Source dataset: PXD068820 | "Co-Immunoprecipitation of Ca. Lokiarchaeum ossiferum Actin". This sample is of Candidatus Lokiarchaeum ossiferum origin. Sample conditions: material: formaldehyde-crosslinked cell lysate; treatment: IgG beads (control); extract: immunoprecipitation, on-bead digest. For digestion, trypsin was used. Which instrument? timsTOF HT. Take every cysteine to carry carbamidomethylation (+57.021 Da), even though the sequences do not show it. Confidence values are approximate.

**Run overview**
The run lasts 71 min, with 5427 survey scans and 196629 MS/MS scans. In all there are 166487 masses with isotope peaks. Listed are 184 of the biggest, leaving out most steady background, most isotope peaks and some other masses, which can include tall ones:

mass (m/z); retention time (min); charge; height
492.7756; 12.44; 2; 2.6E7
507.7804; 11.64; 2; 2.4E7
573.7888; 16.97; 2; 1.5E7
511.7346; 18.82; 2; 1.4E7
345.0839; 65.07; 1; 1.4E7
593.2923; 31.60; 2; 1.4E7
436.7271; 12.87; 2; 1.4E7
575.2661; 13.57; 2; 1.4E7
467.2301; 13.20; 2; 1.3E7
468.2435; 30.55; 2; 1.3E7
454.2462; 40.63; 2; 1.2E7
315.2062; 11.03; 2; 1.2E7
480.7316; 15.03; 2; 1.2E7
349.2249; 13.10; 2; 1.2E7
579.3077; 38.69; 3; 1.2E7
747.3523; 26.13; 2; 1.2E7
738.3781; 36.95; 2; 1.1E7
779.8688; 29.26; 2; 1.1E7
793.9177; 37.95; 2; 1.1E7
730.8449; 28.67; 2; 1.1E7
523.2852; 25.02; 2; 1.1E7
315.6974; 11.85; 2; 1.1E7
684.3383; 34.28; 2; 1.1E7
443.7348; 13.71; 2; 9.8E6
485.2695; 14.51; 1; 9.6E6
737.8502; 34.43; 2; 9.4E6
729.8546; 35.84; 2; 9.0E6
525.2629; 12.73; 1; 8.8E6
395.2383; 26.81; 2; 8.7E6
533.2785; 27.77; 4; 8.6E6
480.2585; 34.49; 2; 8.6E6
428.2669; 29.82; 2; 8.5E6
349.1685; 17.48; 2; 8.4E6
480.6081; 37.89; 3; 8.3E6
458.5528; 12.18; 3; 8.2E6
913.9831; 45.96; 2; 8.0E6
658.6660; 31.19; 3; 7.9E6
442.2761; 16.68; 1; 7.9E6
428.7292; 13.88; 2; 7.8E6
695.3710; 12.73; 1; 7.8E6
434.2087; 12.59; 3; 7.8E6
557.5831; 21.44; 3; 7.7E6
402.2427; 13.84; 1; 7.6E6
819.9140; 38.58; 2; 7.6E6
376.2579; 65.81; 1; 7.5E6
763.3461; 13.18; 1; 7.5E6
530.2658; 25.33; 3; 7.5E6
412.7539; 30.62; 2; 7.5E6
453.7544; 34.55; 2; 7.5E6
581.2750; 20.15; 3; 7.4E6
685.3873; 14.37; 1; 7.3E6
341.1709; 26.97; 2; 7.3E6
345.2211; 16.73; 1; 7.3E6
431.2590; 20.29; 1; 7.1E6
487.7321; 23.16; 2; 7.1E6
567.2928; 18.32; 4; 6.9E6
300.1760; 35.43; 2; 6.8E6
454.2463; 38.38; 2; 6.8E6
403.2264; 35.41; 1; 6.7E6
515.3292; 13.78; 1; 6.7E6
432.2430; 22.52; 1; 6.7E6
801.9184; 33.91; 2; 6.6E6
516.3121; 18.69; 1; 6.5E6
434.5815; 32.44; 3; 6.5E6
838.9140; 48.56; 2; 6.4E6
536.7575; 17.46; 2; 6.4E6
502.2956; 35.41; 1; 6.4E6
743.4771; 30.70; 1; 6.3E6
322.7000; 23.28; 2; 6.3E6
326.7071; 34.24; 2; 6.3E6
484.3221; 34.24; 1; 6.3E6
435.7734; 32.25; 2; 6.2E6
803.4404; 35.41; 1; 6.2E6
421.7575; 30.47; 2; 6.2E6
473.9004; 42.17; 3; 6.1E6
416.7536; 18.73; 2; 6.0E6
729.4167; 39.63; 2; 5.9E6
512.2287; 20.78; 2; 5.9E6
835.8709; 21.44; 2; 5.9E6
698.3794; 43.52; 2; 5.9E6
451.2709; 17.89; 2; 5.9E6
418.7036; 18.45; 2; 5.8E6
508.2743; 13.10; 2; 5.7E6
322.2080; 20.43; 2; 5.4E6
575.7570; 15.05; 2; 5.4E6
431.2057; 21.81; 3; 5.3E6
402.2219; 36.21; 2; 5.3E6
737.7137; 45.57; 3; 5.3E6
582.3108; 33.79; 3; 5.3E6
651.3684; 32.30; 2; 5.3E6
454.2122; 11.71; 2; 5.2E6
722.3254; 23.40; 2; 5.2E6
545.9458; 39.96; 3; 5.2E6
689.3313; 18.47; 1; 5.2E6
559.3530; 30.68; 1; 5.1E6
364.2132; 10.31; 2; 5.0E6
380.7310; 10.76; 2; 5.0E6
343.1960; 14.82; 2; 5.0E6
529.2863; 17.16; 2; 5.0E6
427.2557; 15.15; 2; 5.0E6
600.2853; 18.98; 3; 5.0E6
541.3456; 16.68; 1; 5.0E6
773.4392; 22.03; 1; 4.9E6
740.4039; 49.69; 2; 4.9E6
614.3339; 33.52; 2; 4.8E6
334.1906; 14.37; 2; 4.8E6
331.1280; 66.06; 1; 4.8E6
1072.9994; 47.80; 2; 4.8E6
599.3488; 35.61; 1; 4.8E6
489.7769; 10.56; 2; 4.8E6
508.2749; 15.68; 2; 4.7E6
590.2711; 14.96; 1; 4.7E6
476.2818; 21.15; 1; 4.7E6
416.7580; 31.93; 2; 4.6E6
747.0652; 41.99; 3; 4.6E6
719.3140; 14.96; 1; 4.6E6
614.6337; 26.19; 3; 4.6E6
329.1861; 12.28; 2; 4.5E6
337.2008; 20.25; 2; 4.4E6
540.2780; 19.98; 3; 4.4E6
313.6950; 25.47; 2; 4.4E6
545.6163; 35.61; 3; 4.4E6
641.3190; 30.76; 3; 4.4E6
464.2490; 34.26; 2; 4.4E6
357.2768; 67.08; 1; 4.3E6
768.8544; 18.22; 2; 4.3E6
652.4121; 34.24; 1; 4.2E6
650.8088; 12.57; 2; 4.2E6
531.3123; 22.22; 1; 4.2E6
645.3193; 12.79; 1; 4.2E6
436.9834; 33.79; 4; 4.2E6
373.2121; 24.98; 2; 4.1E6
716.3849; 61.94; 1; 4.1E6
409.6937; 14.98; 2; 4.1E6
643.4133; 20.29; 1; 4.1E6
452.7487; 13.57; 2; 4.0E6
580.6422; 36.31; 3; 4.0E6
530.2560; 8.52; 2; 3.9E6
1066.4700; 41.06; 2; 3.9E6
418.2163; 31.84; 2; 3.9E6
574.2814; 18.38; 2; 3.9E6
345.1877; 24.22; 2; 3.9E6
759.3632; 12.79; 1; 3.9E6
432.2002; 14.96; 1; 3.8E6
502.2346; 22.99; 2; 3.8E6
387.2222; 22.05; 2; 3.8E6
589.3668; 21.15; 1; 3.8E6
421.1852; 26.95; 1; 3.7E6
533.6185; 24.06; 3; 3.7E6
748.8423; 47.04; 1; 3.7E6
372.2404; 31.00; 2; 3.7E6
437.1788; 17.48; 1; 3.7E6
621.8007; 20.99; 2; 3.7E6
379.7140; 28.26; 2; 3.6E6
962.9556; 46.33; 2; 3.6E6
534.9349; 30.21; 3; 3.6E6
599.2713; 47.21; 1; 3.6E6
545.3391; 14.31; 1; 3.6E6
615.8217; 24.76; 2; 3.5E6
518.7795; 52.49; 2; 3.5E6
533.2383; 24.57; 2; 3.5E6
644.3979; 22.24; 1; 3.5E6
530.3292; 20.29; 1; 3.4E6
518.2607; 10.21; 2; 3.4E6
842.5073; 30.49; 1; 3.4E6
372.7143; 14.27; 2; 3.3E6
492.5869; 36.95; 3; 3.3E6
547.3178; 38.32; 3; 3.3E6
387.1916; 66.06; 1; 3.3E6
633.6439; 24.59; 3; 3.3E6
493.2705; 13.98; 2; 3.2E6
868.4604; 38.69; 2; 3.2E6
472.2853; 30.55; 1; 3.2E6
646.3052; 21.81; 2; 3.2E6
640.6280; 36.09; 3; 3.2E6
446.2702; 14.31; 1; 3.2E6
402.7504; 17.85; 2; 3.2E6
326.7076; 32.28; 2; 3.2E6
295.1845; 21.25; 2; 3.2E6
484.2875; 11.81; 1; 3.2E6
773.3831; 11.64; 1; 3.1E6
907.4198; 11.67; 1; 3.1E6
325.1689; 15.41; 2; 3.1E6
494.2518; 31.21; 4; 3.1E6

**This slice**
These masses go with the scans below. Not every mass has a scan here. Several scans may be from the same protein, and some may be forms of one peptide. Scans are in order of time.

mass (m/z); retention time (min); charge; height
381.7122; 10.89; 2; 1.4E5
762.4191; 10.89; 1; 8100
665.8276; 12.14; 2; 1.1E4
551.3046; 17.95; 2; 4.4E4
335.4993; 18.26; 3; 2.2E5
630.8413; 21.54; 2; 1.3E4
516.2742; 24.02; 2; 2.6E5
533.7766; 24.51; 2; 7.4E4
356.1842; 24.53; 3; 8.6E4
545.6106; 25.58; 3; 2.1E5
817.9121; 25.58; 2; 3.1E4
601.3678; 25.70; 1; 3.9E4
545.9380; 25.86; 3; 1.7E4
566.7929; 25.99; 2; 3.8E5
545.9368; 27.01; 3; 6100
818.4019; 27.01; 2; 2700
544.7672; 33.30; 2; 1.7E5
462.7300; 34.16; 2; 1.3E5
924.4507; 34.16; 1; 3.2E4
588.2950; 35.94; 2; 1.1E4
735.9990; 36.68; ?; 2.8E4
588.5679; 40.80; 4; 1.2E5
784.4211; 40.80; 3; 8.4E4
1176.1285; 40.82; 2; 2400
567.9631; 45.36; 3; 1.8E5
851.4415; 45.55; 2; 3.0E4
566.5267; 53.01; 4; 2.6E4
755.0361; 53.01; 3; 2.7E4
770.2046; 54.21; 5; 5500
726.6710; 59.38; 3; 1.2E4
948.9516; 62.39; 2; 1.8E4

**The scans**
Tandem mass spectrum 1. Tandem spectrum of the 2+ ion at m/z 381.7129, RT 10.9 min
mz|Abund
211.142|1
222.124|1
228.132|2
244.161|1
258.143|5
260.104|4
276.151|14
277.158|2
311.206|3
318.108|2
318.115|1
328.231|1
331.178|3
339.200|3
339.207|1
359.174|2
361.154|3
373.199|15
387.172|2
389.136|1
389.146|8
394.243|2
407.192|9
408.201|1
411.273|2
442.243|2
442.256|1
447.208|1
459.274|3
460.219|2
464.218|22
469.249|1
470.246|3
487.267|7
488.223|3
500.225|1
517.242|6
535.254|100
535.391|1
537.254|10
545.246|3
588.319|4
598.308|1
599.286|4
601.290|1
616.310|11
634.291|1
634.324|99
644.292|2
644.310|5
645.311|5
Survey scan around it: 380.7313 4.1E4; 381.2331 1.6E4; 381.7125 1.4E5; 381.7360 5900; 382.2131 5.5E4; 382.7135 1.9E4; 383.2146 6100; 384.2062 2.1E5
Identified fragments: 276.15 is y2 | 407.19 is y3 | 464.22 is y4 | 535.25 is y5 | 634.32 is y6 | 487.27 is b5 | 616.31 is b6 | 258.14 is y2-H2O | 517.24 is y5-H2O | 211.14 is b2-NH3 | 339.20 is b4-NH3 | 470.25 is b5-NH3 | 598.31 is b6-H2O | 599.29 is b6-NH3 | 459.27 is a5 | 588.32 is a6 | 373.20 is prec-NH3 2+ | 228.13 is int. VAG | 260.10 is int. AGM | 318.11 is int. GME | 359.17 is int. VAGM | 389.15 is int. AGME
Best hit: KVAGMEK
Confidence: 99%
Protein: Actin, cytoplasmic 2 (NEF87_003313, A0ABY6HUK8)

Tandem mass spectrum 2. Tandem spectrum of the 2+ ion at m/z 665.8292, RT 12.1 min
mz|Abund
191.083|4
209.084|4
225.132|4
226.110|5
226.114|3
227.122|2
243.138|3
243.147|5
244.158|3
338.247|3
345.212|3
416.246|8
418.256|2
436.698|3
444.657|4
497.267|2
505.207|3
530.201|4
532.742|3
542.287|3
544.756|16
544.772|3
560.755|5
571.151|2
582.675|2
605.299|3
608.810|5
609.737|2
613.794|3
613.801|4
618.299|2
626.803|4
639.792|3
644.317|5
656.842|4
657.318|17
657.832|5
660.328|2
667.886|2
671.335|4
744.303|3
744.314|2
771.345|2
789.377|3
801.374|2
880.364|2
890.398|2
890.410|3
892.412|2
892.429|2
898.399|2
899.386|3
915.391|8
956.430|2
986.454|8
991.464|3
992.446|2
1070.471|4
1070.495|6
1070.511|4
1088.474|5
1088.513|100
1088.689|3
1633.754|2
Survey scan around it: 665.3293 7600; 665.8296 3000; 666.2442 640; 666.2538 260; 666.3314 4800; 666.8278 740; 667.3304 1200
Identified fragments: 345.21 is y3 | 416.25 is y4 | 660.33 is y6 | 789.38 is y7 | 890.41 is y8 | 991.46 is y9 | 1088.51 is y10 | 544.76 is y10 2+ | 608.81 is y11 2+ | 243.15 is b2 | 542.29 is b5 | 671.34 is b6 | 915.39 is b8 | 986.45 is b9 | 771.35 is y7-H2O | 436.70 is y8-H2O 2+ | 1070.50 is y10-H2O | 225.13 is b2-H2O | 657.32 is prec-NH3 2+
Best hit: NKPTTEEDAPTK
Confidence: 99%
Protein: DUF4013 domain-containing protein (NEF87_002429, A0ABY6HUC1)

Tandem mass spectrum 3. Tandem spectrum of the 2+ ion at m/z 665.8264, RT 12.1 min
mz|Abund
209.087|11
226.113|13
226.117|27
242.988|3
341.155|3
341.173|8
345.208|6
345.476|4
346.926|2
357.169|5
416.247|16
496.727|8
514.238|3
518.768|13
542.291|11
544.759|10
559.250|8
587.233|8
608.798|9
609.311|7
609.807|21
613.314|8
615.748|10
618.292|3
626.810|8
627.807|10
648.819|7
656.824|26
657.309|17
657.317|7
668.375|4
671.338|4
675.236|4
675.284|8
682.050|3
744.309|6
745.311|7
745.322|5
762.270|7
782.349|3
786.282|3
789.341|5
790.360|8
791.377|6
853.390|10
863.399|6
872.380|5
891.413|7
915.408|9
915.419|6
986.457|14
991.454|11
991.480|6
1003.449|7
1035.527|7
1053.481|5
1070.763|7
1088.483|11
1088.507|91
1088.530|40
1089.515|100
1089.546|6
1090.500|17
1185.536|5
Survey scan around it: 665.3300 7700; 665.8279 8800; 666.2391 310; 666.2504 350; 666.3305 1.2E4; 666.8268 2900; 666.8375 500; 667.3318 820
Same precursor as scan 2 and at about the same time. Shared peaks include scan 2's b8, b9, y3, y4, y9, y10, y10 2+ and y11 2+.
Identified fragments: 345.21 is y3 | 416.25 is y4 | 991.45 is y9 | 1088.51 is y10 | 544.76 is y10 2+ | 608.80 is y11 2+ | 542.29 is b5 | 671.34 is b6 | 915.41 is b8 | 986.46 is b9 | 226.12 is b2-NH3 | 656.82 is prec-H2O 2+ | 657.32 is prec-NH3 2+ | 1089.52 is y10 isotope
Best hit: NKPTTEEDAPTK
Confidence: 99%
Protein: DUF4013 domain-containing protein (NEF87_002429, A0ABY6HUC1)

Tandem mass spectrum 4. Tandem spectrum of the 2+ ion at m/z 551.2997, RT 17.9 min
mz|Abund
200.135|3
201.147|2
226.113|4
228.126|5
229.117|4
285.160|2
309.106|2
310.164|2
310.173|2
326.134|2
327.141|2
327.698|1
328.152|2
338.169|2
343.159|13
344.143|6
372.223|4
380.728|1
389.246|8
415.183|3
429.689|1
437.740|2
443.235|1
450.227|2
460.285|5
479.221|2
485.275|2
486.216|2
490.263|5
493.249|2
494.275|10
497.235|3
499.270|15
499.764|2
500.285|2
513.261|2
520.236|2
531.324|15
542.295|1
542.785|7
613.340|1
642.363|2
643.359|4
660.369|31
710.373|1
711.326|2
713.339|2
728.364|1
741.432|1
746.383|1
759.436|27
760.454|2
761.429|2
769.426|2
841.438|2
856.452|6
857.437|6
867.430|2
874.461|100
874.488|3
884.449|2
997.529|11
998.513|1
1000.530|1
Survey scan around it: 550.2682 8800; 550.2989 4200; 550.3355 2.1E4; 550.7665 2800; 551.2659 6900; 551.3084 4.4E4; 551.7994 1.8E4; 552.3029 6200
Identified fragments: 389.25 is y3 | 460.29 is y4 | 531.32 is y5 | 660.37 is y6 | 759.44 is y7 | 874.46 is y8 | 437.74 is y8 2+ | 494.28 is y9 2+ | 343.16 is b3 | 713.34 is b7 | 372.22 is y3-NH3 | 642.36 is y6-H2O | 741.43 is y7-H2O | 856.45 is y8-H2O | 857.44 is y8-NH3 | 485.28 is y9-H2O 2+ | 326.13 is b3-NH3 | 542.30 is prec-H2O 2+ | 542.79 is prec-NH3 2+ | 229.12 is int. ID | 344.14 is int. DVE | 415.18 is int. DVEA
Best hit: NIDVEAANKK
Confidence: 99%
Protein: Glyoxylate reductase (NEF87_002044, A0ABY6HQJ2)

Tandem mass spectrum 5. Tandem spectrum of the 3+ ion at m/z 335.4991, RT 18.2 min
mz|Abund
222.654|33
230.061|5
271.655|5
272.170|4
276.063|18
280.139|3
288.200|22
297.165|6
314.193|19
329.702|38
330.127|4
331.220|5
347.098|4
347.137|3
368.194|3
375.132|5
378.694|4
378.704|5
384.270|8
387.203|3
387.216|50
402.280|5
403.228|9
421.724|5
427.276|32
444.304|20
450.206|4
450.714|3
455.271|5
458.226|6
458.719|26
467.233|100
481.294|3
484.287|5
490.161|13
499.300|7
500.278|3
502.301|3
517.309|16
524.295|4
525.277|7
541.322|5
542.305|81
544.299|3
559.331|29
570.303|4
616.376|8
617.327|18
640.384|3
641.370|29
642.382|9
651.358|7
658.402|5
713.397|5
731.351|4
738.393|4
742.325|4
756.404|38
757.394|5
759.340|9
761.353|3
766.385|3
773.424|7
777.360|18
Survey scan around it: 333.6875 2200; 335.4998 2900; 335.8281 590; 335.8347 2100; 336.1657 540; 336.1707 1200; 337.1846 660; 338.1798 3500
Identified fragments: 331.22 is y2 | 444.30 is y3 | 222.65 is y3 2+ | 559.33 is y4 | 658.40 is y5 | 329.70 is y5 2+ | 773.42 is y6 | 387.22 is y6 2+ | 467.23 is y7 2+ | 347.10 is b3 | 314.19 is y2-NH3 | 427.28 is y3-NH3 | 541.32 is y4-H2O | 542.31 is y4-NH3 | 271.66 is y4-NH3 2+ | 640.38 is y5-H2O | 641.37 is y5-NH3 | 756.40 is y6-NH3 | 378.70 is y6-NH3 2+ | 458.23 is y7-H2O 2+ | 458.72 is y7-NH3 2+ | 276.06 is int. CD | 330.13 is int. DVD | 375.13 is int. CDV | 484.29 is int. VDLR | 490.16 is int. CDVD
Best hit: ACDVDLRR
Confidence: 90%
Protein: Actin, cytoplasmic 2 (NEF87_003313, A0ABY6HUK8)

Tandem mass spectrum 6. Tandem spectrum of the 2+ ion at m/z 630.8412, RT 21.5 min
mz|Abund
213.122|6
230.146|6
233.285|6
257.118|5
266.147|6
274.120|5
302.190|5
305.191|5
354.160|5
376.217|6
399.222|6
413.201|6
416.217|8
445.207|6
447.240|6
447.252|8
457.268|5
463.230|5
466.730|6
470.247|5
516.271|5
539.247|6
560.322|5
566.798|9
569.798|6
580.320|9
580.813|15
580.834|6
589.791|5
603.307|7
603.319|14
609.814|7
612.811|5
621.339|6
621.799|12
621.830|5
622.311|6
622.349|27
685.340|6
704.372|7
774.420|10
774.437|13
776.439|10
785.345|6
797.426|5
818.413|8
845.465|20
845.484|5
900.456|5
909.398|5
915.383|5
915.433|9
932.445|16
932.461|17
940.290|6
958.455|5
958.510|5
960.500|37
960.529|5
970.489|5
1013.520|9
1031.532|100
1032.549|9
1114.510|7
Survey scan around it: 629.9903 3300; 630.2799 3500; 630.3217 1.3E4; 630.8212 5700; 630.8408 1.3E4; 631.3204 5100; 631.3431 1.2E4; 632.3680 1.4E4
Identified fragments: 376.22 is y4 | 447.25 is y5 | 774.44 is y8 | 845.47 is y9 | 960.50 is y10 | 1031.53 is y11 | 516.27 is y11 2+ | 580.32 is y12 2+ | 230.15 is b2 | 416.22 is b4 | 1013.52 is b11 | 213.12 is b2-NH3 | 470.25 is b10-NH3 2+ | 621.83 is prec-H2O 2+ | 399.22 is int. ADVI
Best hit: TKADADVIAAGTK
Confidence: 99%
Protein: Glyoxylate reductase (NEF87_002044, A0ABY6HQJ2)

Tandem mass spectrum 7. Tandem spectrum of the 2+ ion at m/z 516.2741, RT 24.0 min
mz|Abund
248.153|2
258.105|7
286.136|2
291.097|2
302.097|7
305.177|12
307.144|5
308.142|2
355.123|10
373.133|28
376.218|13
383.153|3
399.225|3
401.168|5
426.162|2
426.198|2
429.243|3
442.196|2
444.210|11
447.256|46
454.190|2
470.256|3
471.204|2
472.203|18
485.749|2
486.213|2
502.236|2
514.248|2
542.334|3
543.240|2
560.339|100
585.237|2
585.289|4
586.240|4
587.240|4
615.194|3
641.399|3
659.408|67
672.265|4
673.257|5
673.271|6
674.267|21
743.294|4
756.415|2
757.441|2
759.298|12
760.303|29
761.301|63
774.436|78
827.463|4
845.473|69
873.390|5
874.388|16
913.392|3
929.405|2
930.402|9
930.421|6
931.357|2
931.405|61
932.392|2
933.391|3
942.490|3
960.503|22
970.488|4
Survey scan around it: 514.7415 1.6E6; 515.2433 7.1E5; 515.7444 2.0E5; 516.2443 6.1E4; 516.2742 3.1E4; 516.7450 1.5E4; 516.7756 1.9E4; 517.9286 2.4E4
Relative to scan 6, the neutral mass is about 229.13 Da lighter. The peaks in common include that scan's y4, y5, y8, y9 and y10.
Identified fragments: 376.22 is y4 | 447.26 is y5 | 560.34 is y6 | 659.41 is y7 | 774.44 is y8 | 845.47 is y9 | 960.50 is y10 | 258.11 is b3 | 373.13 is b4 | 472.20 is b5 | 585.29 is b6 | 429.24 is y5-H2O | 542.33 is y6-H2O | 641.40 is y7-H2O | 827.46 is y9-H2O | 942.49 is y10-H2O | 355.12 is b4-H2O | 454.19 is b5-H2O | 444.21 is a5 | 302.10 is int. DAD | 399.23 is int. ADVI | 401.17 is int. DADV
Best hit: ADADVIAAGTK
Confidence: 99%
Protein: Glyoxylate reductase (NEF87_002044, A0ABY6HQJ2)

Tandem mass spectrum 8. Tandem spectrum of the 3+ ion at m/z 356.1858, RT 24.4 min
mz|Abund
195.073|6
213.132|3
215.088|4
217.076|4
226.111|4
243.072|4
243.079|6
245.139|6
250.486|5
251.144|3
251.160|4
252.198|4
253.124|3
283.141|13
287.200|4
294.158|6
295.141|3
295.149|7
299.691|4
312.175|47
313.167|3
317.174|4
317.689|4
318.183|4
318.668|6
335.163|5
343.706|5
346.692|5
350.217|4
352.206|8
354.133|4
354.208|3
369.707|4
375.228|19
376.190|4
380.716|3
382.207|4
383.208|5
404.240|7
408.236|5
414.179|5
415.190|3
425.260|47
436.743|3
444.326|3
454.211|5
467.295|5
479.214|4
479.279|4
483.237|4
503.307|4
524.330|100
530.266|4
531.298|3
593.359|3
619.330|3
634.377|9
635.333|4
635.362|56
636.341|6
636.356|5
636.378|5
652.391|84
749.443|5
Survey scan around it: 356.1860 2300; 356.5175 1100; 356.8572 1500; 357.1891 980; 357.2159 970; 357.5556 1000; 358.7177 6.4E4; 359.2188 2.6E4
Identified fragments: 312.18 is y2 | 425.26 is y3 | 213.13 is y3 2+ | 524.33 is y4 | 652.39 is y5 | 749.44 is y6 | 375.23 is y6 2+ | 250.49 is y6 3+ | 295.15 is y2-NH3 | 408.24 is y3-NH3 | 635.36 is y5-NH3 | 318.18 is y5-NH3 2+ | 243.08 is b2-H2O | 283.14 is int. GPQ | 350.22 is int. VIH | 382.21 is int. GPQV | 414.18 is int. MGPQ
Best hit: EMGPQVIHR
Confidence: 99%
Protein: Actin, cytoplasmic 2 (NEF87_003313, A0ABY6HUK8)

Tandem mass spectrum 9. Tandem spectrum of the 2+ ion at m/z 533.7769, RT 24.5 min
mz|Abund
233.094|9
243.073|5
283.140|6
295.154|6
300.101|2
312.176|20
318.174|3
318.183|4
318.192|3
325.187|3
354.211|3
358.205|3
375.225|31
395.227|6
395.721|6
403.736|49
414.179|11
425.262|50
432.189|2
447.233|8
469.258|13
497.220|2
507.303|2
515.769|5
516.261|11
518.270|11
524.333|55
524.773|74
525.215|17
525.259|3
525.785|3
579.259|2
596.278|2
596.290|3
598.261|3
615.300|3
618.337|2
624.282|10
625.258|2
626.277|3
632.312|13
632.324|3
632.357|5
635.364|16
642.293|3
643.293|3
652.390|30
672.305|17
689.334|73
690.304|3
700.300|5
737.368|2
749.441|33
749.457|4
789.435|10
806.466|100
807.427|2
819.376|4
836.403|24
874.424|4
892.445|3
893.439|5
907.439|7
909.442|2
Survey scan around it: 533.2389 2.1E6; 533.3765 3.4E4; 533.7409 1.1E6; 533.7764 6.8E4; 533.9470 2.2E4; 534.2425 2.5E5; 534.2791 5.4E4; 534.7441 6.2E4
The same neutral mass as scan 8, in a different charge state and at about the same time. Recurring here: scan 8's y2, y3, y4, y5, y6 and y6 2+.
Identified fragments: 312.18 is y2 | 425.26 is y3 | 524.33 is y4 | 652.39 is y5 | 749.44 is y6 | 375.23 is y6 2+ | 806.47 is y7 | 403.74 is y7 2+ | 469.26 is y8 2+ | 642.29 is b6 | 892.45 is b8 | 295.15 is y2-NH3 | 507.30 is y4-NH3 | 635.36 is y5-NH3 | 318.18 is y5-NH3 2+ | 789.44 is y7-NH3 | 395.23 is y7-NH3 2+ | 300.10 is b3-H2O | 525.22 is b5-H2O | 624.28 is b6-H2O | 625.26 is b6-NH3 | 737.37 is b7-H2O | 874.42 is b8-H2O | 233.09 is a2 | 524.77 is prec-H2O 2+ | 525.26 is prec-NH3 2+ | 283.14 is int. GPQ | 325.19 is int. PQV | 414.18 is int. MGPQ
Best hit: EMGPQVIHR
Confidence: 99%
Protein: Actin, cytoplasmic 2 (NEF87_003313, A0ABY6HUK8)

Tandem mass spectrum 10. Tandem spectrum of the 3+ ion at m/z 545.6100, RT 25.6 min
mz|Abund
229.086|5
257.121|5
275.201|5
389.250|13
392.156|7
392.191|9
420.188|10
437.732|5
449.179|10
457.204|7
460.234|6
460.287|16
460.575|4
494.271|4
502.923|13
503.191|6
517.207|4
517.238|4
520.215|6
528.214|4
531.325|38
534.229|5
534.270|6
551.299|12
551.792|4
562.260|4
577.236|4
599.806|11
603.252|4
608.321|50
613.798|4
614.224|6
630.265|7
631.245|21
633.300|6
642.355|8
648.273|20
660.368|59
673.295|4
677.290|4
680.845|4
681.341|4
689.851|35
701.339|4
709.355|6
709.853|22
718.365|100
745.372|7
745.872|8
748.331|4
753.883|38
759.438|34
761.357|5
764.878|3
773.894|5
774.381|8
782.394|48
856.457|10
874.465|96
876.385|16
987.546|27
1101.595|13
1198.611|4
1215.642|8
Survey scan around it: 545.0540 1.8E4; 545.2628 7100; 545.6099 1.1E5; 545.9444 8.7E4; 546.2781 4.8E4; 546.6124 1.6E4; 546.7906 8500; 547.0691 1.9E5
Against scan 4, this peptide measures about 533.22 Da heavier. The peaks in common include that scan's y3, y4, y5, y6, y7, y8, y8 2+ and y9 2+. Moved by the same mass: that scan's b3 to 876.39 (b9 here).
Identified fragments: 389.25 is y3 | 460.29 is y4 | 531.33 is y5 | 660.37 is y6 | 759.44 is y7 | 874.47 is y8 | 437.73 is y8 2+ | 987.55 is y9 | 494.27 is y9 2+ | 1101.60 is y10 | 551.30 is y10 2+ | 1215.64 is y11 | 608.32 is y11 2+ | 689.85 is y12 2+ | 718.37 is y13 2+ | 753.88 is y14 2+ | 502.92 is y14 3+ | 782.39 is y15 2+ | 257.12 is b4 | 420.19 is b5 | 534.23 is b6 | 648.27 is b7 | 761.36 is b8 | 876.39 is b9 | 642.36 is y6-H2O | 856.46 is y8-H2O | 1198.61 is y11-NH3 | 599.81 is y11-NH3 2+ | 680.85 is y12-H2O 2+ | 681.34 is y12-NH3 2+ | 709.36 is y13-H2O 2+ | 709.85 is y13-NH3 2+ | 745.37 is y14-NH3 2+ | 517.21 is b6-NH3 | 630.27 is b7-H2O | 631.25 is b7-NH3 | 392.19 is a5 | 392.16 is int. YNN | 449.18 is int. GYNN | 457.20 is int. NNID | 745.87 is y14-NH3 2+ isotope
Best hit: AGAGYNNIDVEAANKK
Confidence: 99%
Protein: Glyoxylate reductase (NEF87_002044, A0ABY6HQJ2)

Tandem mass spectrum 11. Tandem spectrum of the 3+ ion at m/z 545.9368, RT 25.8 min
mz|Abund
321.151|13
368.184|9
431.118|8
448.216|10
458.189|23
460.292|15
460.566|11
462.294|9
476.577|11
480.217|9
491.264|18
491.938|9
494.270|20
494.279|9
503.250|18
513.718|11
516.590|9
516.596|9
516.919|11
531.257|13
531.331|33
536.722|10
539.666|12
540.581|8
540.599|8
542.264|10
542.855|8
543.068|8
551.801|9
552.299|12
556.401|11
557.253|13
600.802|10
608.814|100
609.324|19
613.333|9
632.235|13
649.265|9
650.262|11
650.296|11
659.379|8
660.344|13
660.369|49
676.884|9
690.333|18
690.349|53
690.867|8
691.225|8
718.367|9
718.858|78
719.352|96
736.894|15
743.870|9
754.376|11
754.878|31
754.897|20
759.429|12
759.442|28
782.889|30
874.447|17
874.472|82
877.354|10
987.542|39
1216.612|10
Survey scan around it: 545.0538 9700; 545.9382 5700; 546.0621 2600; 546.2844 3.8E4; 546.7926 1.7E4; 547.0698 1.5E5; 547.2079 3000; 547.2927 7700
Relative to scan 10, this peptide measures about 0.98 Da heavier. The peaks in common include scan 10's y4, y5, y6, y7, y8, y9 and y9 2+. Moved by the same mass, divided by the ion's charge: scan 10's b7 to 649.27, y10 2+ to 551.80, y11 to 1216.61, y11 2+ to 608.81, y12 2+ to 690.35.
Identified fragments: 460.29 is y4 | 531.33 is y5 | 660.37 is y6 | 759.44 is y7 | 874.47 is y8 | 987.54 is y9 | 494.28 is y9 2+ | 551.80 is y10 2+ | 1216.61 is y11 | 608.81 is y11 2+ | 690.35 is y12 2+ | 718.86 is y13 2+ | 754.38 is y14 2+ | 503.25 is y14 3+ | 782.89 is y15 2+ | 649.27 is b7 | 632.24 is b7-NH3 | 458.19 is int. NN[Deamidated]ID | 552.30 is y10 2+ isotope
Best hit: AGAGYNN[Deamidated]IDVEAANKK
Confidence: 85%
Other contenders: AGAGYN[Deamidated]NIDVEAANKK [15%]
The doubt is over which residue is modified.
Protein: Glyoxylate reductase (NEF87_002044, A0ABY6HQJ2)

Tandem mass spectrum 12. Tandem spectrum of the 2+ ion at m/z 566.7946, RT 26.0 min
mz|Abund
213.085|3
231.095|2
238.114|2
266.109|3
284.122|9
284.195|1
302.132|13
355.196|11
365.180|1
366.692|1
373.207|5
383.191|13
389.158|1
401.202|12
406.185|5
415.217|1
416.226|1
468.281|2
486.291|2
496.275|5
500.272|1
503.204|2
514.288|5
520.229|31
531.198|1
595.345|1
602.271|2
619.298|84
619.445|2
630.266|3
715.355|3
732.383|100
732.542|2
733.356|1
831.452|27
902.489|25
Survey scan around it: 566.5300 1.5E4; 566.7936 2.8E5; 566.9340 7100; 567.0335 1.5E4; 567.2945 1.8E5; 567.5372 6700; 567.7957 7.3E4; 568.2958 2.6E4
Identified fragments: 406.19 is y3 | 520.23 is y4 | 619.30 is y5 | 732.38 is y6 | 366.69 is y6 2+ | 831.45 is y7 | 416.23 is y7 2+ | 902.49 is y8 | 231.10 is b2 | 302.13 is b3 | 401.20 is b4 | 514.29 is b5 | 389.16 is y3-NH3 | 503.20 is y4-NH3 | 602.27 is y5-NH3 | 715.36 is y6-NH3 | 213.09 is b2-H2O | 284.12 is b3-H2O | 383.19 is b4-H2O | 496.28 is b5-H2O | 595.35 is b6-H2O | 373.21 is a4 | 486.29 is a5 | 284.20 is int. AVI
Best hit: ETAVIVNCAR
Confidence: 99%
Protein: Glyoxylate reductase (NEF87_002044, A0ABY6HQJ2)

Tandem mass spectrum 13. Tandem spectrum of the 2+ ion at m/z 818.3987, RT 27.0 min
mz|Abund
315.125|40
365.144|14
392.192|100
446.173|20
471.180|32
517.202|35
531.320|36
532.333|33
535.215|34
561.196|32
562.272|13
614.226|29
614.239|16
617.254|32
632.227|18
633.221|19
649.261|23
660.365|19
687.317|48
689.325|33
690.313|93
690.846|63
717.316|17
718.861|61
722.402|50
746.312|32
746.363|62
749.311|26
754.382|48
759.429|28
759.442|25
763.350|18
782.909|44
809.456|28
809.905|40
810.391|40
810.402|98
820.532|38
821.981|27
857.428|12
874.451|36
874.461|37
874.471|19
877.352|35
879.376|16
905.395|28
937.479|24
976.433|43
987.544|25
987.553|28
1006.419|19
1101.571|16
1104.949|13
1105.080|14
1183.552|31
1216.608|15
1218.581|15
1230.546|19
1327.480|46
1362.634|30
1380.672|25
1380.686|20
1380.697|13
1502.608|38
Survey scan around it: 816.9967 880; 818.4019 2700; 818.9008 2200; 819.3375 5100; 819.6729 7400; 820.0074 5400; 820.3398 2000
Same neutral mass as scan 11, at another charge. A modification may sit on another residue here, which would move the fragments between the two sites. Recurring here: scan 11's y5, y6, y7, y8, y9, y11, y13 2+ and y14 2+.
Identified fragments: 531.32 is y5 | 660.37 is y6 | 759.44 is y7 | 874.46 is y8 | 987.54 is y9 | 1101.57 is y10 | 1216.61 is y11 | 718.86 is y13 2+ | 754.38 is y14 2+ | 535.22 is b6 | 649.26 is b7 | 877.35 is b9 | 976.43 is b10 | 857.43 is y8-NH3 | 1362.63 is y12-NH3 | 517.20 is b6-H2O | 632.23 is b7-NH3 | 1230.55 is b13-NH3
Best hit: AGAGYN[Deamidated]NIDVEAANKK
Confidence: 95%
Protein: Glyoxylate reductase (NEF87_002044, A0ABY6HQJ2)

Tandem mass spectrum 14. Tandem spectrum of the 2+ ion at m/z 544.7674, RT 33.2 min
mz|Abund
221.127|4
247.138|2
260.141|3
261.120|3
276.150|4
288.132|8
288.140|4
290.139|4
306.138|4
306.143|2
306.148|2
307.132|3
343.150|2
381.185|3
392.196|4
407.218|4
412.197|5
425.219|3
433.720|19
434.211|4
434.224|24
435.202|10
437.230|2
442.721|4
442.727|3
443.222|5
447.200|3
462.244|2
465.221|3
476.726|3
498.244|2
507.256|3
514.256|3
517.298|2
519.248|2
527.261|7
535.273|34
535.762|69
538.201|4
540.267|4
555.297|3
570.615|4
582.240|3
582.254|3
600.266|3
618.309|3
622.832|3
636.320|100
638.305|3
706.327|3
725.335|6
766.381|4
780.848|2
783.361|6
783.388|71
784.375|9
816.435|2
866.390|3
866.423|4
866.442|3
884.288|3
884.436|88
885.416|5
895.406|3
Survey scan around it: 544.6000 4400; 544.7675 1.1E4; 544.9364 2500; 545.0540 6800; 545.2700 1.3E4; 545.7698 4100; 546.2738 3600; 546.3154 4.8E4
Identified fragments: 434.22 is y4 | 535.27 is y5 | 636.32 is y6 | 783.39 is y7 | 392.20 is y7 2+ | 884.44 is y8 | 442.72 is y8 2+ | 306.14 is b3 | 618.31 is y6-H2O | 866.42 is y8-H2O | 433.72 is y8-H2O 2+ | 434.21 is y8-NH3 2+ | 288.13 is b3-H2O | 435.20 is b4-H2O | 535.76 is prec-H2O 2+ | 443.22 is y8 2+ isotope
Best hit: GFTFTTSAEK
Confidence: 99%
Protein: Actin, cytoplasmic 2 (NEF87_003313, A0ABY6HUK8)

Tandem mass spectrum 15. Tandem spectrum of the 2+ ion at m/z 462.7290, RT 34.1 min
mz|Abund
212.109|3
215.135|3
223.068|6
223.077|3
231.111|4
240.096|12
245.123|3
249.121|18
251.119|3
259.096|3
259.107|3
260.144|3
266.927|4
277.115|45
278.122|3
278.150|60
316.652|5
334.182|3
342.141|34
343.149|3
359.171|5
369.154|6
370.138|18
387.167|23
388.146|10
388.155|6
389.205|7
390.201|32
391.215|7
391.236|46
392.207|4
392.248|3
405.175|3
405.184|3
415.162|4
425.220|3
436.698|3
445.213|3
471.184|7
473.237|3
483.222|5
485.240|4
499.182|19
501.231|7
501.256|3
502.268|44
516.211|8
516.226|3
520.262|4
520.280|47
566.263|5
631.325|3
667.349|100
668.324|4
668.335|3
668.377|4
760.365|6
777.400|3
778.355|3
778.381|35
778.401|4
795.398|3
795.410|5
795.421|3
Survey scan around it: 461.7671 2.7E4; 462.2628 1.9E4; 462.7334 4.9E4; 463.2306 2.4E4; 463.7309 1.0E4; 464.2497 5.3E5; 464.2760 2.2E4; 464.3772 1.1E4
Identified fragments: 278.15 is y2 | 391.24 is y3 | 520.28 is y4 | 667.35 is y5 | 334.18 is y5 2+ | 795.41 is y6 | 405.18 is b3 | 778.36 is b6 | 260.14 is y2-H2O | 502.27 is y4-H2O | 777.40 is y6-H2O | 778.38 is y6-NH3 | 389.21 is y6-H2O 2+ | 240.10 is b2-H2O | 387.17 is b3-H2O | 388.15 is b3-NH3 | 516.21 is b4-H2O | 390.20 is int. FEI
Best hit: EQFEIMK
Confidence: 99%
Protein: Glyoxylate reductase (NEF87_002044, A0ABY6HQJ2)

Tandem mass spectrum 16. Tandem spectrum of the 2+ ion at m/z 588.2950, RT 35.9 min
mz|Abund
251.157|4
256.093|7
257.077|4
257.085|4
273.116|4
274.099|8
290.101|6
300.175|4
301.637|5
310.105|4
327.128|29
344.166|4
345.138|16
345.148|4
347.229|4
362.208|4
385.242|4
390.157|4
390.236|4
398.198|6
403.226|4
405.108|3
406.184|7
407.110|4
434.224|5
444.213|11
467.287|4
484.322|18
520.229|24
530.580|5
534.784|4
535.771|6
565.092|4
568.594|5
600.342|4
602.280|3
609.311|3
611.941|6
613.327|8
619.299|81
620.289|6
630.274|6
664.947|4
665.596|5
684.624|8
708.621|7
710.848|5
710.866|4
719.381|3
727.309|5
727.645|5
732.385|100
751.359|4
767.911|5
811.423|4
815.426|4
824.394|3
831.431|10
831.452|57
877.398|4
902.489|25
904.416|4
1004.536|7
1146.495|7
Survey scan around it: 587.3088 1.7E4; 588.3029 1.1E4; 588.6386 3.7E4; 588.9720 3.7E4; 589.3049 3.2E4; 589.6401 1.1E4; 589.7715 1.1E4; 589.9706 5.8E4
Against scan 12, this peptide measures about 43.00 Da heavier. The peaks in common include that scan's y3, y4, y5, y6, y7 and y8. Moved by the same mass: scan 12's b2 to 274.10, b3 to 345.14, b4 to 444.21.
Identified fragments: 406.18 is y3 | 520.23 is y4 | 619.30 is y5 | 732.39 is y6 | 831.45 is y7 | 902.49 is y8 | 274.10 is b2 | 345.14 is b3 | 444.21 is b4 | 602.28 is y5-NH3 | 301.64 is y5-NH3 2+ | 256.09 is b2-H2O | 327.13 is b3-H2O | 385.24 is int. TAVI
Best hit: [Carbamyl]-ETAVIVNCAR
Confidence: 85%
Protein: Glyoxylate reductase (NEF87_002044, A0ABY6HQJ2)

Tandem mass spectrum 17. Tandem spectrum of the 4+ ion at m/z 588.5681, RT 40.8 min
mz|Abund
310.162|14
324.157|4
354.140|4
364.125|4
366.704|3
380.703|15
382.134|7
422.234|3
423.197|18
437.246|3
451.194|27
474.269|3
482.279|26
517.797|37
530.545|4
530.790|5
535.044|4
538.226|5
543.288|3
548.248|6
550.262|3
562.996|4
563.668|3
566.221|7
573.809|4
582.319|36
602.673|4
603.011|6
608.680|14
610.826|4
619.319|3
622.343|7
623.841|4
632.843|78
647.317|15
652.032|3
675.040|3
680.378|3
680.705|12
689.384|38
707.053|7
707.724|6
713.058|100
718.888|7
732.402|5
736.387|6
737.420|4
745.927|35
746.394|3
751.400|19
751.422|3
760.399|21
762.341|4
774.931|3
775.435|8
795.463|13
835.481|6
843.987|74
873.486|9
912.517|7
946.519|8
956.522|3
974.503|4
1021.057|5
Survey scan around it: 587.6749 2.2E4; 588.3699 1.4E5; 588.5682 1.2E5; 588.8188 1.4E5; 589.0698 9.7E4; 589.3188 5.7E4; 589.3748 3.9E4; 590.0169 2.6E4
Identified fragments: 482.28 is y8 2+ | 517.80 is y9 2+ | 582.32 is y10 2+ | 632.84 is y11 2+ | 422.23 is y11 3+ | 689.38 is y12 2+ | 745.93 is y13 2+ | 795.46 is y14 2+ | 843.99 is y15 2+ | 563.00 is y15 3+ | 912.52 is y16 2+ | 608.68 is y16 3+ | 680.71 is y18 3+ | 713.06 is y19 3+ | 535.04 is y19 4+ | 751.40 is y20 3+ | 762.34 is b7 | 974.50 is b9 | 622.34 is y5-NH3 | 736.39 is y6-NH3 | 946.52 is y8-NH3 | 573.81 is y10-NH3 2+ | 623.84 is y11-H2O 2+ | 680.38 is y12-H2O 2+ | 737.42 is y13-NH3 2+ | 835.48 is y15-NH3 2+ | 354.14 is int. SEH | 451.19 is int. PSEH | 548.25 is int. PSEHP | 647.32 is int. PSEHPV
Best hit: VDPSEHPVLLTEAPLNPRPNR
Confidence: 99%
Protein: Actin, cytoplasmic 2 (NEF87_003313, A0ABY6HUK8)

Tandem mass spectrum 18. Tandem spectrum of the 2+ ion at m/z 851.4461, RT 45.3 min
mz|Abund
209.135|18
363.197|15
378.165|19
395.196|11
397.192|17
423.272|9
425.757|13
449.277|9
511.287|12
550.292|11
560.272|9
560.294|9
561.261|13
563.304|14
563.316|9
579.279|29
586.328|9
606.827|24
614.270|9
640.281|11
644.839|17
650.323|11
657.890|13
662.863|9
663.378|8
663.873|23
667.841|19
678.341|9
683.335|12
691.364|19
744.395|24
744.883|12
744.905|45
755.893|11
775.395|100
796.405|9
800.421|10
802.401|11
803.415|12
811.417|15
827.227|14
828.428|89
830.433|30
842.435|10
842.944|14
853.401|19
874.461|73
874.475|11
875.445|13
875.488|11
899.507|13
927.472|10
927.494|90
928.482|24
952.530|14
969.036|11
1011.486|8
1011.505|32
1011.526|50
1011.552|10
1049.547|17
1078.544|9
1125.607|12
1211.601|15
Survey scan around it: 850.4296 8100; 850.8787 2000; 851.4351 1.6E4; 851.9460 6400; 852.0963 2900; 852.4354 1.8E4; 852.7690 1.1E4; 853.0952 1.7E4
Identified fragments: 363.20 is y3 | 579.28 is y5 | 678.34 is y6 | 775.40 is y7 | 874.46 is y8 | 1011.53 is y9 | 662.86 is y12 2+ | 744.40 is y13 2+ | 378.17 is b3 | 691.36 is b6 | 828.43 is b7 | 927.49 is b8 | 561.26 is y5-H2O | 560.27 is b5-H2O | 842.44 is prec-H2O 2+ | 842.94 is prec-H2O 2+ isotope
Best hit: VDYLSLHVPVTDSTR
Confidence: 99%
Protein: Glyoxylate reductase (NEF87_002044, A0ABY6HQJ2)

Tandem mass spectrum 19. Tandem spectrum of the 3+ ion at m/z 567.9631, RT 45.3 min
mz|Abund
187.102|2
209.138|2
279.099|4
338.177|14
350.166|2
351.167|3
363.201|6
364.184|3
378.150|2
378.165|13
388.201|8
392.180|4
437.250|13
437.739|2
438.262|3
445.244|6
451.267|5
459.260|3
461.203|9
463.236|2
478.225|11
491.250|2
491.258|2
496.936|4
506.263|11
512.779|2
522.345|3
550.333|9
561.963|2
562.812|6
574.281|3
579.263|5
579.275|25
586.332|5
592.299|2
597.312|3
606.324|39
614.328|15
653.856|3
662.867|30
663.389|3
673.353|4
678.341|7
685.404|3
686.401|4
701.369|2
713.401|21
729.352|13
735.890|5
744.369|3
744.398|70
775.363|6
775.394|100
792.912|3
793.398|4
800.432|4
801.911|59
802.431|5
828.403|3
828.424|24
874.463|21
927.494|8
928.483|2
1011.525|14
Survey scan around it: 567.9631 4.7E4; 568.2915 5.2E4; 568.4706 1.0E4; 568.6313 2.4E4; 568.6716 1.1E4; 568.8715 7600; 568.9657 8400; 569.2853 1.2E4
Same neutral mass as scan 18, in a different charge state and at about the same time. Shared peaks include scan 18's y3, y5, y6, y7, y8, y9, y12 2+ and y13 2+.
Identified fragments: 363.20 is y3 | 478.23 is y4 | 579.28 is y5 | 678.34 is y6 | 775.39 is y7 | 388.20 is y7 2+ | 874.46 is y8 | 437.74 is y8 2+ | 1011.53 is y9 | 506.26 is y9 2+ | 562.81 is y10 2+ | 606.32 is y11 2+ | 662.87 is y12 2+ | 744.40 is y13 2+ | 801.91 is y14 2+ | 378.17 is b3 | 491.25 is b4 | 828.42 is b7 | 927.49 is b8 | 512.78 is b9 2+ | 461.20 is y4-NH3 | 597.31 is y11-H2O 2+ | 653.86 is y12-H2O 2+ | 735.89 is y13-NH3 2+ | 792.91 is y14-H2O 2+ | 793.40 is y14-NH3 2+ | 673.35 is b6-H2O | 350.17 is a3 | 800.43 is a7 | 561.96 is prec-H2O 3+ | 279.10 is int. DY | 392.18 is int. DYL | 437.25 is int. SLHV | 451.27 is int. LSLH
Best hit: VDYLSLHVPVTDSTR
Confidence: 99%
Protein: Glyoxylate reductase (NEF87_002044, A0ABY6HQJ2)

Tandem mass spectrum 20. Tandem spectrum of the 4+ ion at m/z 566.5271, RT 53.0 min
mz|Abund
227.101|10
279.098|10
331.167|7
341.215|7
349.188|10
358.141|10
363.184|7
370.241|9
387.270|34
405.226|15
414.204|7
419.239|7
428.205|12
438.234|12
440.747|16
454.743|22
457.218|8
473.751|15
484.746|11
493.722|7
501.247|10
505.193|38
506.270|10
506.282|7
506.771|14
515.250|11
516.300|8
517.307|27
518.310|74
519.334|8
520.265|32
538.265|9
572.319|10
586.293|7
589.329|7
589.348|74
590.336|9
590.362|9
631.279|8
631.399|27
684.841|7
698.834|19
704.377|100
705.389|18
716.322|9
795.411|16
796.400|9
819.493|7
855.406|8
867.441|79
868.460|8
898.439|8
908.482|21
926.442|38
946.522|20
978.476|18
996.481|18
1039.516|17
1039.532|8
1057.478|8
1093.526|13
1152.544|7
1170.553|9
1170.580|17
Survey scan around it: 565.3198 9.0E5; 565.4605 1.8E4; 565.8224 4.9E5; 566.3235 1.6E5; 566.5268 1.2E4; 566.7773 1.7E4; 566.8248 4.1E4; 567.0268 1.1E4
Identified fragments: 387.27 is y3 | 518.31 is y4 | 589.35 is y5 | 704.38 is y6 | 867.44 is y7 | 996.48 is y8 | 1093.53 is y9 | 908.48 is b8 | 454.74 is b8 2+ | 1039.52 is b9 | 520.27 is b9 2+ | 1170.55 is b10 | 698.83 is b12 2+ | 370.24 is y3-NH3 | 572.32 is y5-NH3 | 978.48 is y8-H2O | 538.27 is y9-H2O 2+ | 1152.54 is b10-H2O | 227.10 is int. PE | 279.10 is int. YD | 358.14 is int. MPE | 505.19 is int. PEYD
Best hit: HTKDELIAMMPEYDAMIVR
Confidence: 99%
Protein: Glyoxylate reductase (NEF87_002044, A0ABY6HQJ2)

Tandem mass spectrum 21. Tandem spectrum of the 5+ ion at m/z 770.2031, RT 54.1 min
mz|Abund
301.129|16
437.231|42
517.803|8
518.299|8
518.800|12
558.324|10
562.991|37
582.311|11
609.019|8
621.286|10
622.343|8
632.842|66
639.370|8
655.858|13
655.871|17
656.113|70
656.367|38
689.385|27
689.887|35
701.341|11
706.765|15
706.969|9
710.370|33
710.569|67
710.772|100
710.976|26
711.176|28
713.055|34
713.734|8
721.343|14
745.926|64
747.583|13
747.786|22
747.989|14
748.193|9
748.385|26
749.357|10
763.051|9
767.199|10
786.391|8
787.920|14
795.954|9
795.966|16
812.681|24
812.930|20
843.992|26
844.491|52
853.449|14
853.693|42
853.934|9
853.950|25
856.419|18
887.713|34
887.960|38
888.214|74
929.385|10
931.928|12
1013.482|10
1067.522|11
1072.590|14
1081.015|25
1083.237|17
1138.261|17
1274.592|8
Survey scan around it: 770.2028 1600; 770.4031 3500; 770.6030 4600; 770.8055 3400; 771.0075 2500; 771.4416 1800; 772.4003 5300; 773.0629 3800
Relative to scan 17, the neutral mass is about 1495.74 Da heavier. The peaks in common include scan 17's y9 2+, y10 2+, y11 2+, y12 2+, y13 2+, y15 2+, y15 3+ and y19 3+.
Identified fragments: 639.37 is y5 | 517.80 is y9 2+ | 582.31 is y10 2+ | 632.84 is y11 2+ | 689.39 is y12 2+ | 745.93 is y13 2+ | 843.99 is y15 2+ | 562.99 is y15 3+ | 713.06 is y19 3+ | 1083.24 is y28 3+ | 710.37 is y30 5+ | 747.58 is y31 5+ | 437.23 is b3 | 701.34 is b5 | 1081.02 is b17 2+ | 786.39 is b19 3+ | 622.34 is y5-NH3 | 689.89 is y12 2+ isotope | 710.57 is y30 5+ isotope | 710.77 is y30 5+ 2nd isotope | 710.98 is y30 5+ 3rd isotope | 747.79 is y31 5+ isotope | 747.99 is y31 5+ 2nd isotope | 748.19 is y31 5+ 3rd isotope | 844.49 is y15 2+ isotope
Best hit: IWHYTFYTDLRVDPSEHPVLLTEAPLNPRPNR
Confidence: 90%
Protein: Actin, cytoplasmic 2 (NEF87_003313, A0ABY6HUK8)

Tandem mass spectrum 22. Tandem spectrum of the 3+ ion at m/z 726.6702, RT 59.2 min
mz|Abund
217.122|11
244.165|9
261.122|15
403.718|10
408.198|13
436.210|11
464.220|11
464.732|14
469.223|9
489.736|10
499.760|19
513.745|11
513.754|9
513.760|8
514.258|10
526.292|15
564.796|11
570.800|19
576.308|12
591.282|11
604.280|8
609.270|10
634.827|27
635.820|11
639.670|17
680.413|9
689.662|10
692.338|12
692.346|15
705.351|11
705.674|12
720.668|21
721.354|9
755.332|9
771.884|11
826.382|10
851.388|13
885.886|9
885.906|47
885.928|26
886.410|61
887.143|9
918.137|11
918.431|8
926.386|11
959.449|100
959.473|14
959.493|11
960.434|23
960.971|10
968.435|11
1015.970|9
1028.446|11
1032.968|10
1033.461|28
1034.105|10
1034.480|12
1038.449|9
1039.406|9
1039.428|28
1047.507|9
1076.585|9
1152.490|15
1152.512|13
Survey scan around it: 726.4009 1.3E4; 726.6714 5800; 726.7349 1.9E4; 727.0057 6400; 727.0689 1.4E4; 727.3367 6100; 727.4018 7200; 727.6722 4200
Identified fragments: 609.27 is y5 | 1039.43 is y8 | 1152.51 is y9 | 885.91 is y15 2+ | 959.45 is y16 2+ | 1032.97 is y17 2+ | 261.12 is b2 | 408.20 is b3 | 464.22 is b8 2+ | 513.76 is b9 2+ | 634.83 is b11 2+ | 692.34 is b12 2+ | 886.41 is b15 2+ | 720.67 is prec-H2O 3+ | 514.26 is b9 2+ isotope
Best hit: LM[Oxidation]FPVEHGVIEDWMAMEK
Confidence: 99%
Protein: Actin, cytoplasmic 2 (NEF87_003313, A0ABY6HUK8)

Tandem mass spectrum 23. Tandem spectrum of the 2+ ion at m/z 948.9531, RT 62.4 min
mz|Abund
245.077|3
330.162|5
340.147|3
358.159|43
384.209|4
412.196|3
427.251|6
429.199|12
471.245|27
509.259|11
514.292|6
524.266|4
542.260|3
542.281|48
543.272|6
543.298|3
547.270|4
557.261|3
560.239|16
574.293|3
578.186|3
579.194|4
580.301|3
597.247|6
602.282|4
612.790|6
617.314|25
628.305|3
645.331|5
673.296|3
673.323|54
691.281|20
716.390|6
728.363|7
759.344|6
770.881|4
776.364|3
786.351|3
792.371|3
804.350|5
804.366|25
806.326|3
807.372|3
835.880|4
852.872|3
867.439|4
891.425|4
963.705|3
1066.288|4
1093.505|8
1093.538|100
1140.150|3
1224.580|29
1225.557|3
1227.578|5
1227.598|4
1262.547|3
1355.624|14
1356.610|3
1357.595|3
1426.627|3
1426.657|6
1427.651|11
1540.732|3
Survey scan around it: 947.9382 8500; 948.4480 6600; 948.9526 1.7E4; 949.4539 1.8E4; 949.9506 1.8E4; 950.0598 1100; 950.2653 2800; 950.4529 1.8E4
Compared with scan 20, this peptide measures about 366.19 Da lighter. Shared peaks include scan 20's y7 and y9. Moved by the same mass: that scan's b8 to 542.28 (b5 here), b9 to 673.32 (b6 here), b10 to 804.37 (b7 here).
Identified fragments: 867.44 is y7 | 1093.54 is y9 | 547.27 is y9 2+ | 1224.58 is y10 | 612.79 is y10 2+ | 1355.62 is y11 | 1426.66 is y12 | 891.43 is y15 2+ | 245.08 is b2 | 358.16 is b3 | 471.25 is b4 | 542.28 is b5 | 673.32 is b6 | 804.37 is b7 | 340.15 is b3-H2O | 524.27 is b5-H2O | 786.35 is b7-H2O | 330.16 is a3 | 645.33 is a6 | 776.36 is a7
Best hit: DELIAMMPEYDAMIVR
Confidence: 99%
Protein: Glyoxylate reductase (NEF87_002044, A0ABY6HQJ2)

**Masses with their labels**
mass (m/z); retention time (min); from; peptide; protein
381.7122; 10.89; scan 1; KVAGMEK; Actin, cytoplasmic 2 (A0ABY6HUK8)
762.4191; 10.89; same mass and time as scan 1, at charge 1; KVAGMEK; Actin, cytoplasmic 2 (A0ABY6HUK8)
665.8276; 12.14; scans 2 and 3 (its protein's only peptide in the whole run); NKPTTEEDAPTK; DUF4013 domain-containing protein (A0ABY6HUC1) (rests on one peptide)
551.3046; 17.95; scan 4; NIDVEAANKK; Glyoxylate reductase (A0ABY6HQJ2)
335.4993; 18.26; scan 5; ACDVDLRR; Actin, cytoplasmic 2 (A0ABY6HUK8)
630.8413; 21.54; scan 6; TKADADVIAAGTK; Glyoxylate reductase (A0ABY6HQJ2)
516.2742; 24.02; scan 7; ADADVIAAGTK; Glyoxylate reductase (A0ABY6HQJ2)
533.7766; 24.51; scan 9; EMGPQVIHR; Actin, cytoplasmic 2 (A0ABY6HUK8)
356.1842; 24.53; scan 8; EMGPQVIHR; Actin, cytoplasmic 2 (A0ABY6HUK8)
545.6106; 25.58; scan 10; AGAGYNNIDVEAANKK; Glyoxylate reductase (A0ABY6HQJ2)
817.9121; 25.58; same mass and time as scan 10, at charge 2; AGAGYNNIDVEAANKK; Glyoxylate reductase (A0ABY6HQJ2)
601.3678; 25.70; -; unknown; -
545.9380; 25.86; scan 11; AGAGYNN[Deamidated]IDVEAANKK (site uncertain); Glyoxylate reductase (A0ABY6HQJ2)
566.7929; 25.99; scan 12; ETAVIVNCAR; Glyoxylate reductase (A0ABY6HQJ2)
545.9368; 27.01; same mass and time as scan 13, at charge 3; AGAGYN[Deamidated]NIDVEAANKK; Glyoxylate reductase (A0ABY6HQJ2)
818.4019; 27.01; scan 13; AGAGYN[Deamidated]NIDVEAANKK; Glyoxylate reductase (A0ABY6HQJ2)
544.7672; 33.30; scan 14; GFTFTTSAEK; Actin, cytoplasmic 2 (A0ABY6HUK8)
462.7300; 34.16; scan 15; EQFEIMK; Glyoxylate reductase (A0ABY6HQJ2)
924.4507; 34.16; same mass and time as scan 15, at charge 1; EQFEIMK; Glyoxylate reductase (A0ABY6HQJ2)
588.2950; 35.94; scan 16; [Carbamyl]-ETAVIVNCAR; Glyoxylate reductase (A0ABY6HQJ2)
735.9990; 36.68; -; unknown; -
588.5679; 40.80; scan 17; VDPSEHPVLLTEAPLNPRPNR; Actin, cytoplasmic 2 (A0ABY6HUK8)
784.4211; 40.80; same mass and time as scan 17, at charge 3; VDPSEHPVLLTEAPLNPRPNR; Actin, cytoplasmic 2 (A0ABY6HUK8)
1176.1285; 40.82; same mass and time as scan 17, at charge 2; VDPSEHPVLLTEAPLNPRPNR; Actin, cytoplasmic 2 (A0ABY6HUK8)
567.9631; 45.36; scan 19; VDYLSLHVPVTDSTR; Glyoxylate reductase (A0ABY6HQJ2)
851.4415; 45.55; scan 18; VDYLSLHVPVTDSTR; Glyoxylate reductase (A0ABY6HQJ2)
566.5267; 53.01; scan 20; HTKDELIAMMPEYDAMIVR; Glyoxylate reductase (A0ABY6HQJ2)
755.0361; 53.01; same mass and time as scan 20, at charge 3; HTKDELIAMMPEYDAMIVR; Glyoxylate reductase (A0ABY6HQJ2)
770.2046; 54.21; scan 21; IWHYTFYTDLRVDPSEHPVLLTEAPLNPRPNR; Actin, cytoplasmic 2 (A0ABY6HUK8)
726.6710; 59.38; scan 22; LM[Oxidation]FPVEHGVIEDWMAMEK; Actin, cytoplasmic 2 (A0ABY6HUK8)
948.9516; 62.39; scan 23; DELIAMMPEYDAMIVR; Glyoxylate reductase (A0ABY6HQJ2)

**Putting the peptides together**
- Scans 1, 5, 8, 9, 14, 17, 21 and 22: 7 peptides of Actin, cytoplasmic 2 (NEF87_003313, A0ABY6HUK8). These scans cover residues 70-119, 200-209, 235-241, 287-294 and 367-375 of its 377 residues.
- Scans 4, 6, 7, 10, 11, 12, 13, 15, 16, 18, 19, 20 and 23: 9 peptides of Glyoxylate reductase (NEF87_002044, A0ABY6HQJ2). These scans cover residues 35-53, 56-68, 75-90, 200-214 and 220-236 of its 325 residues.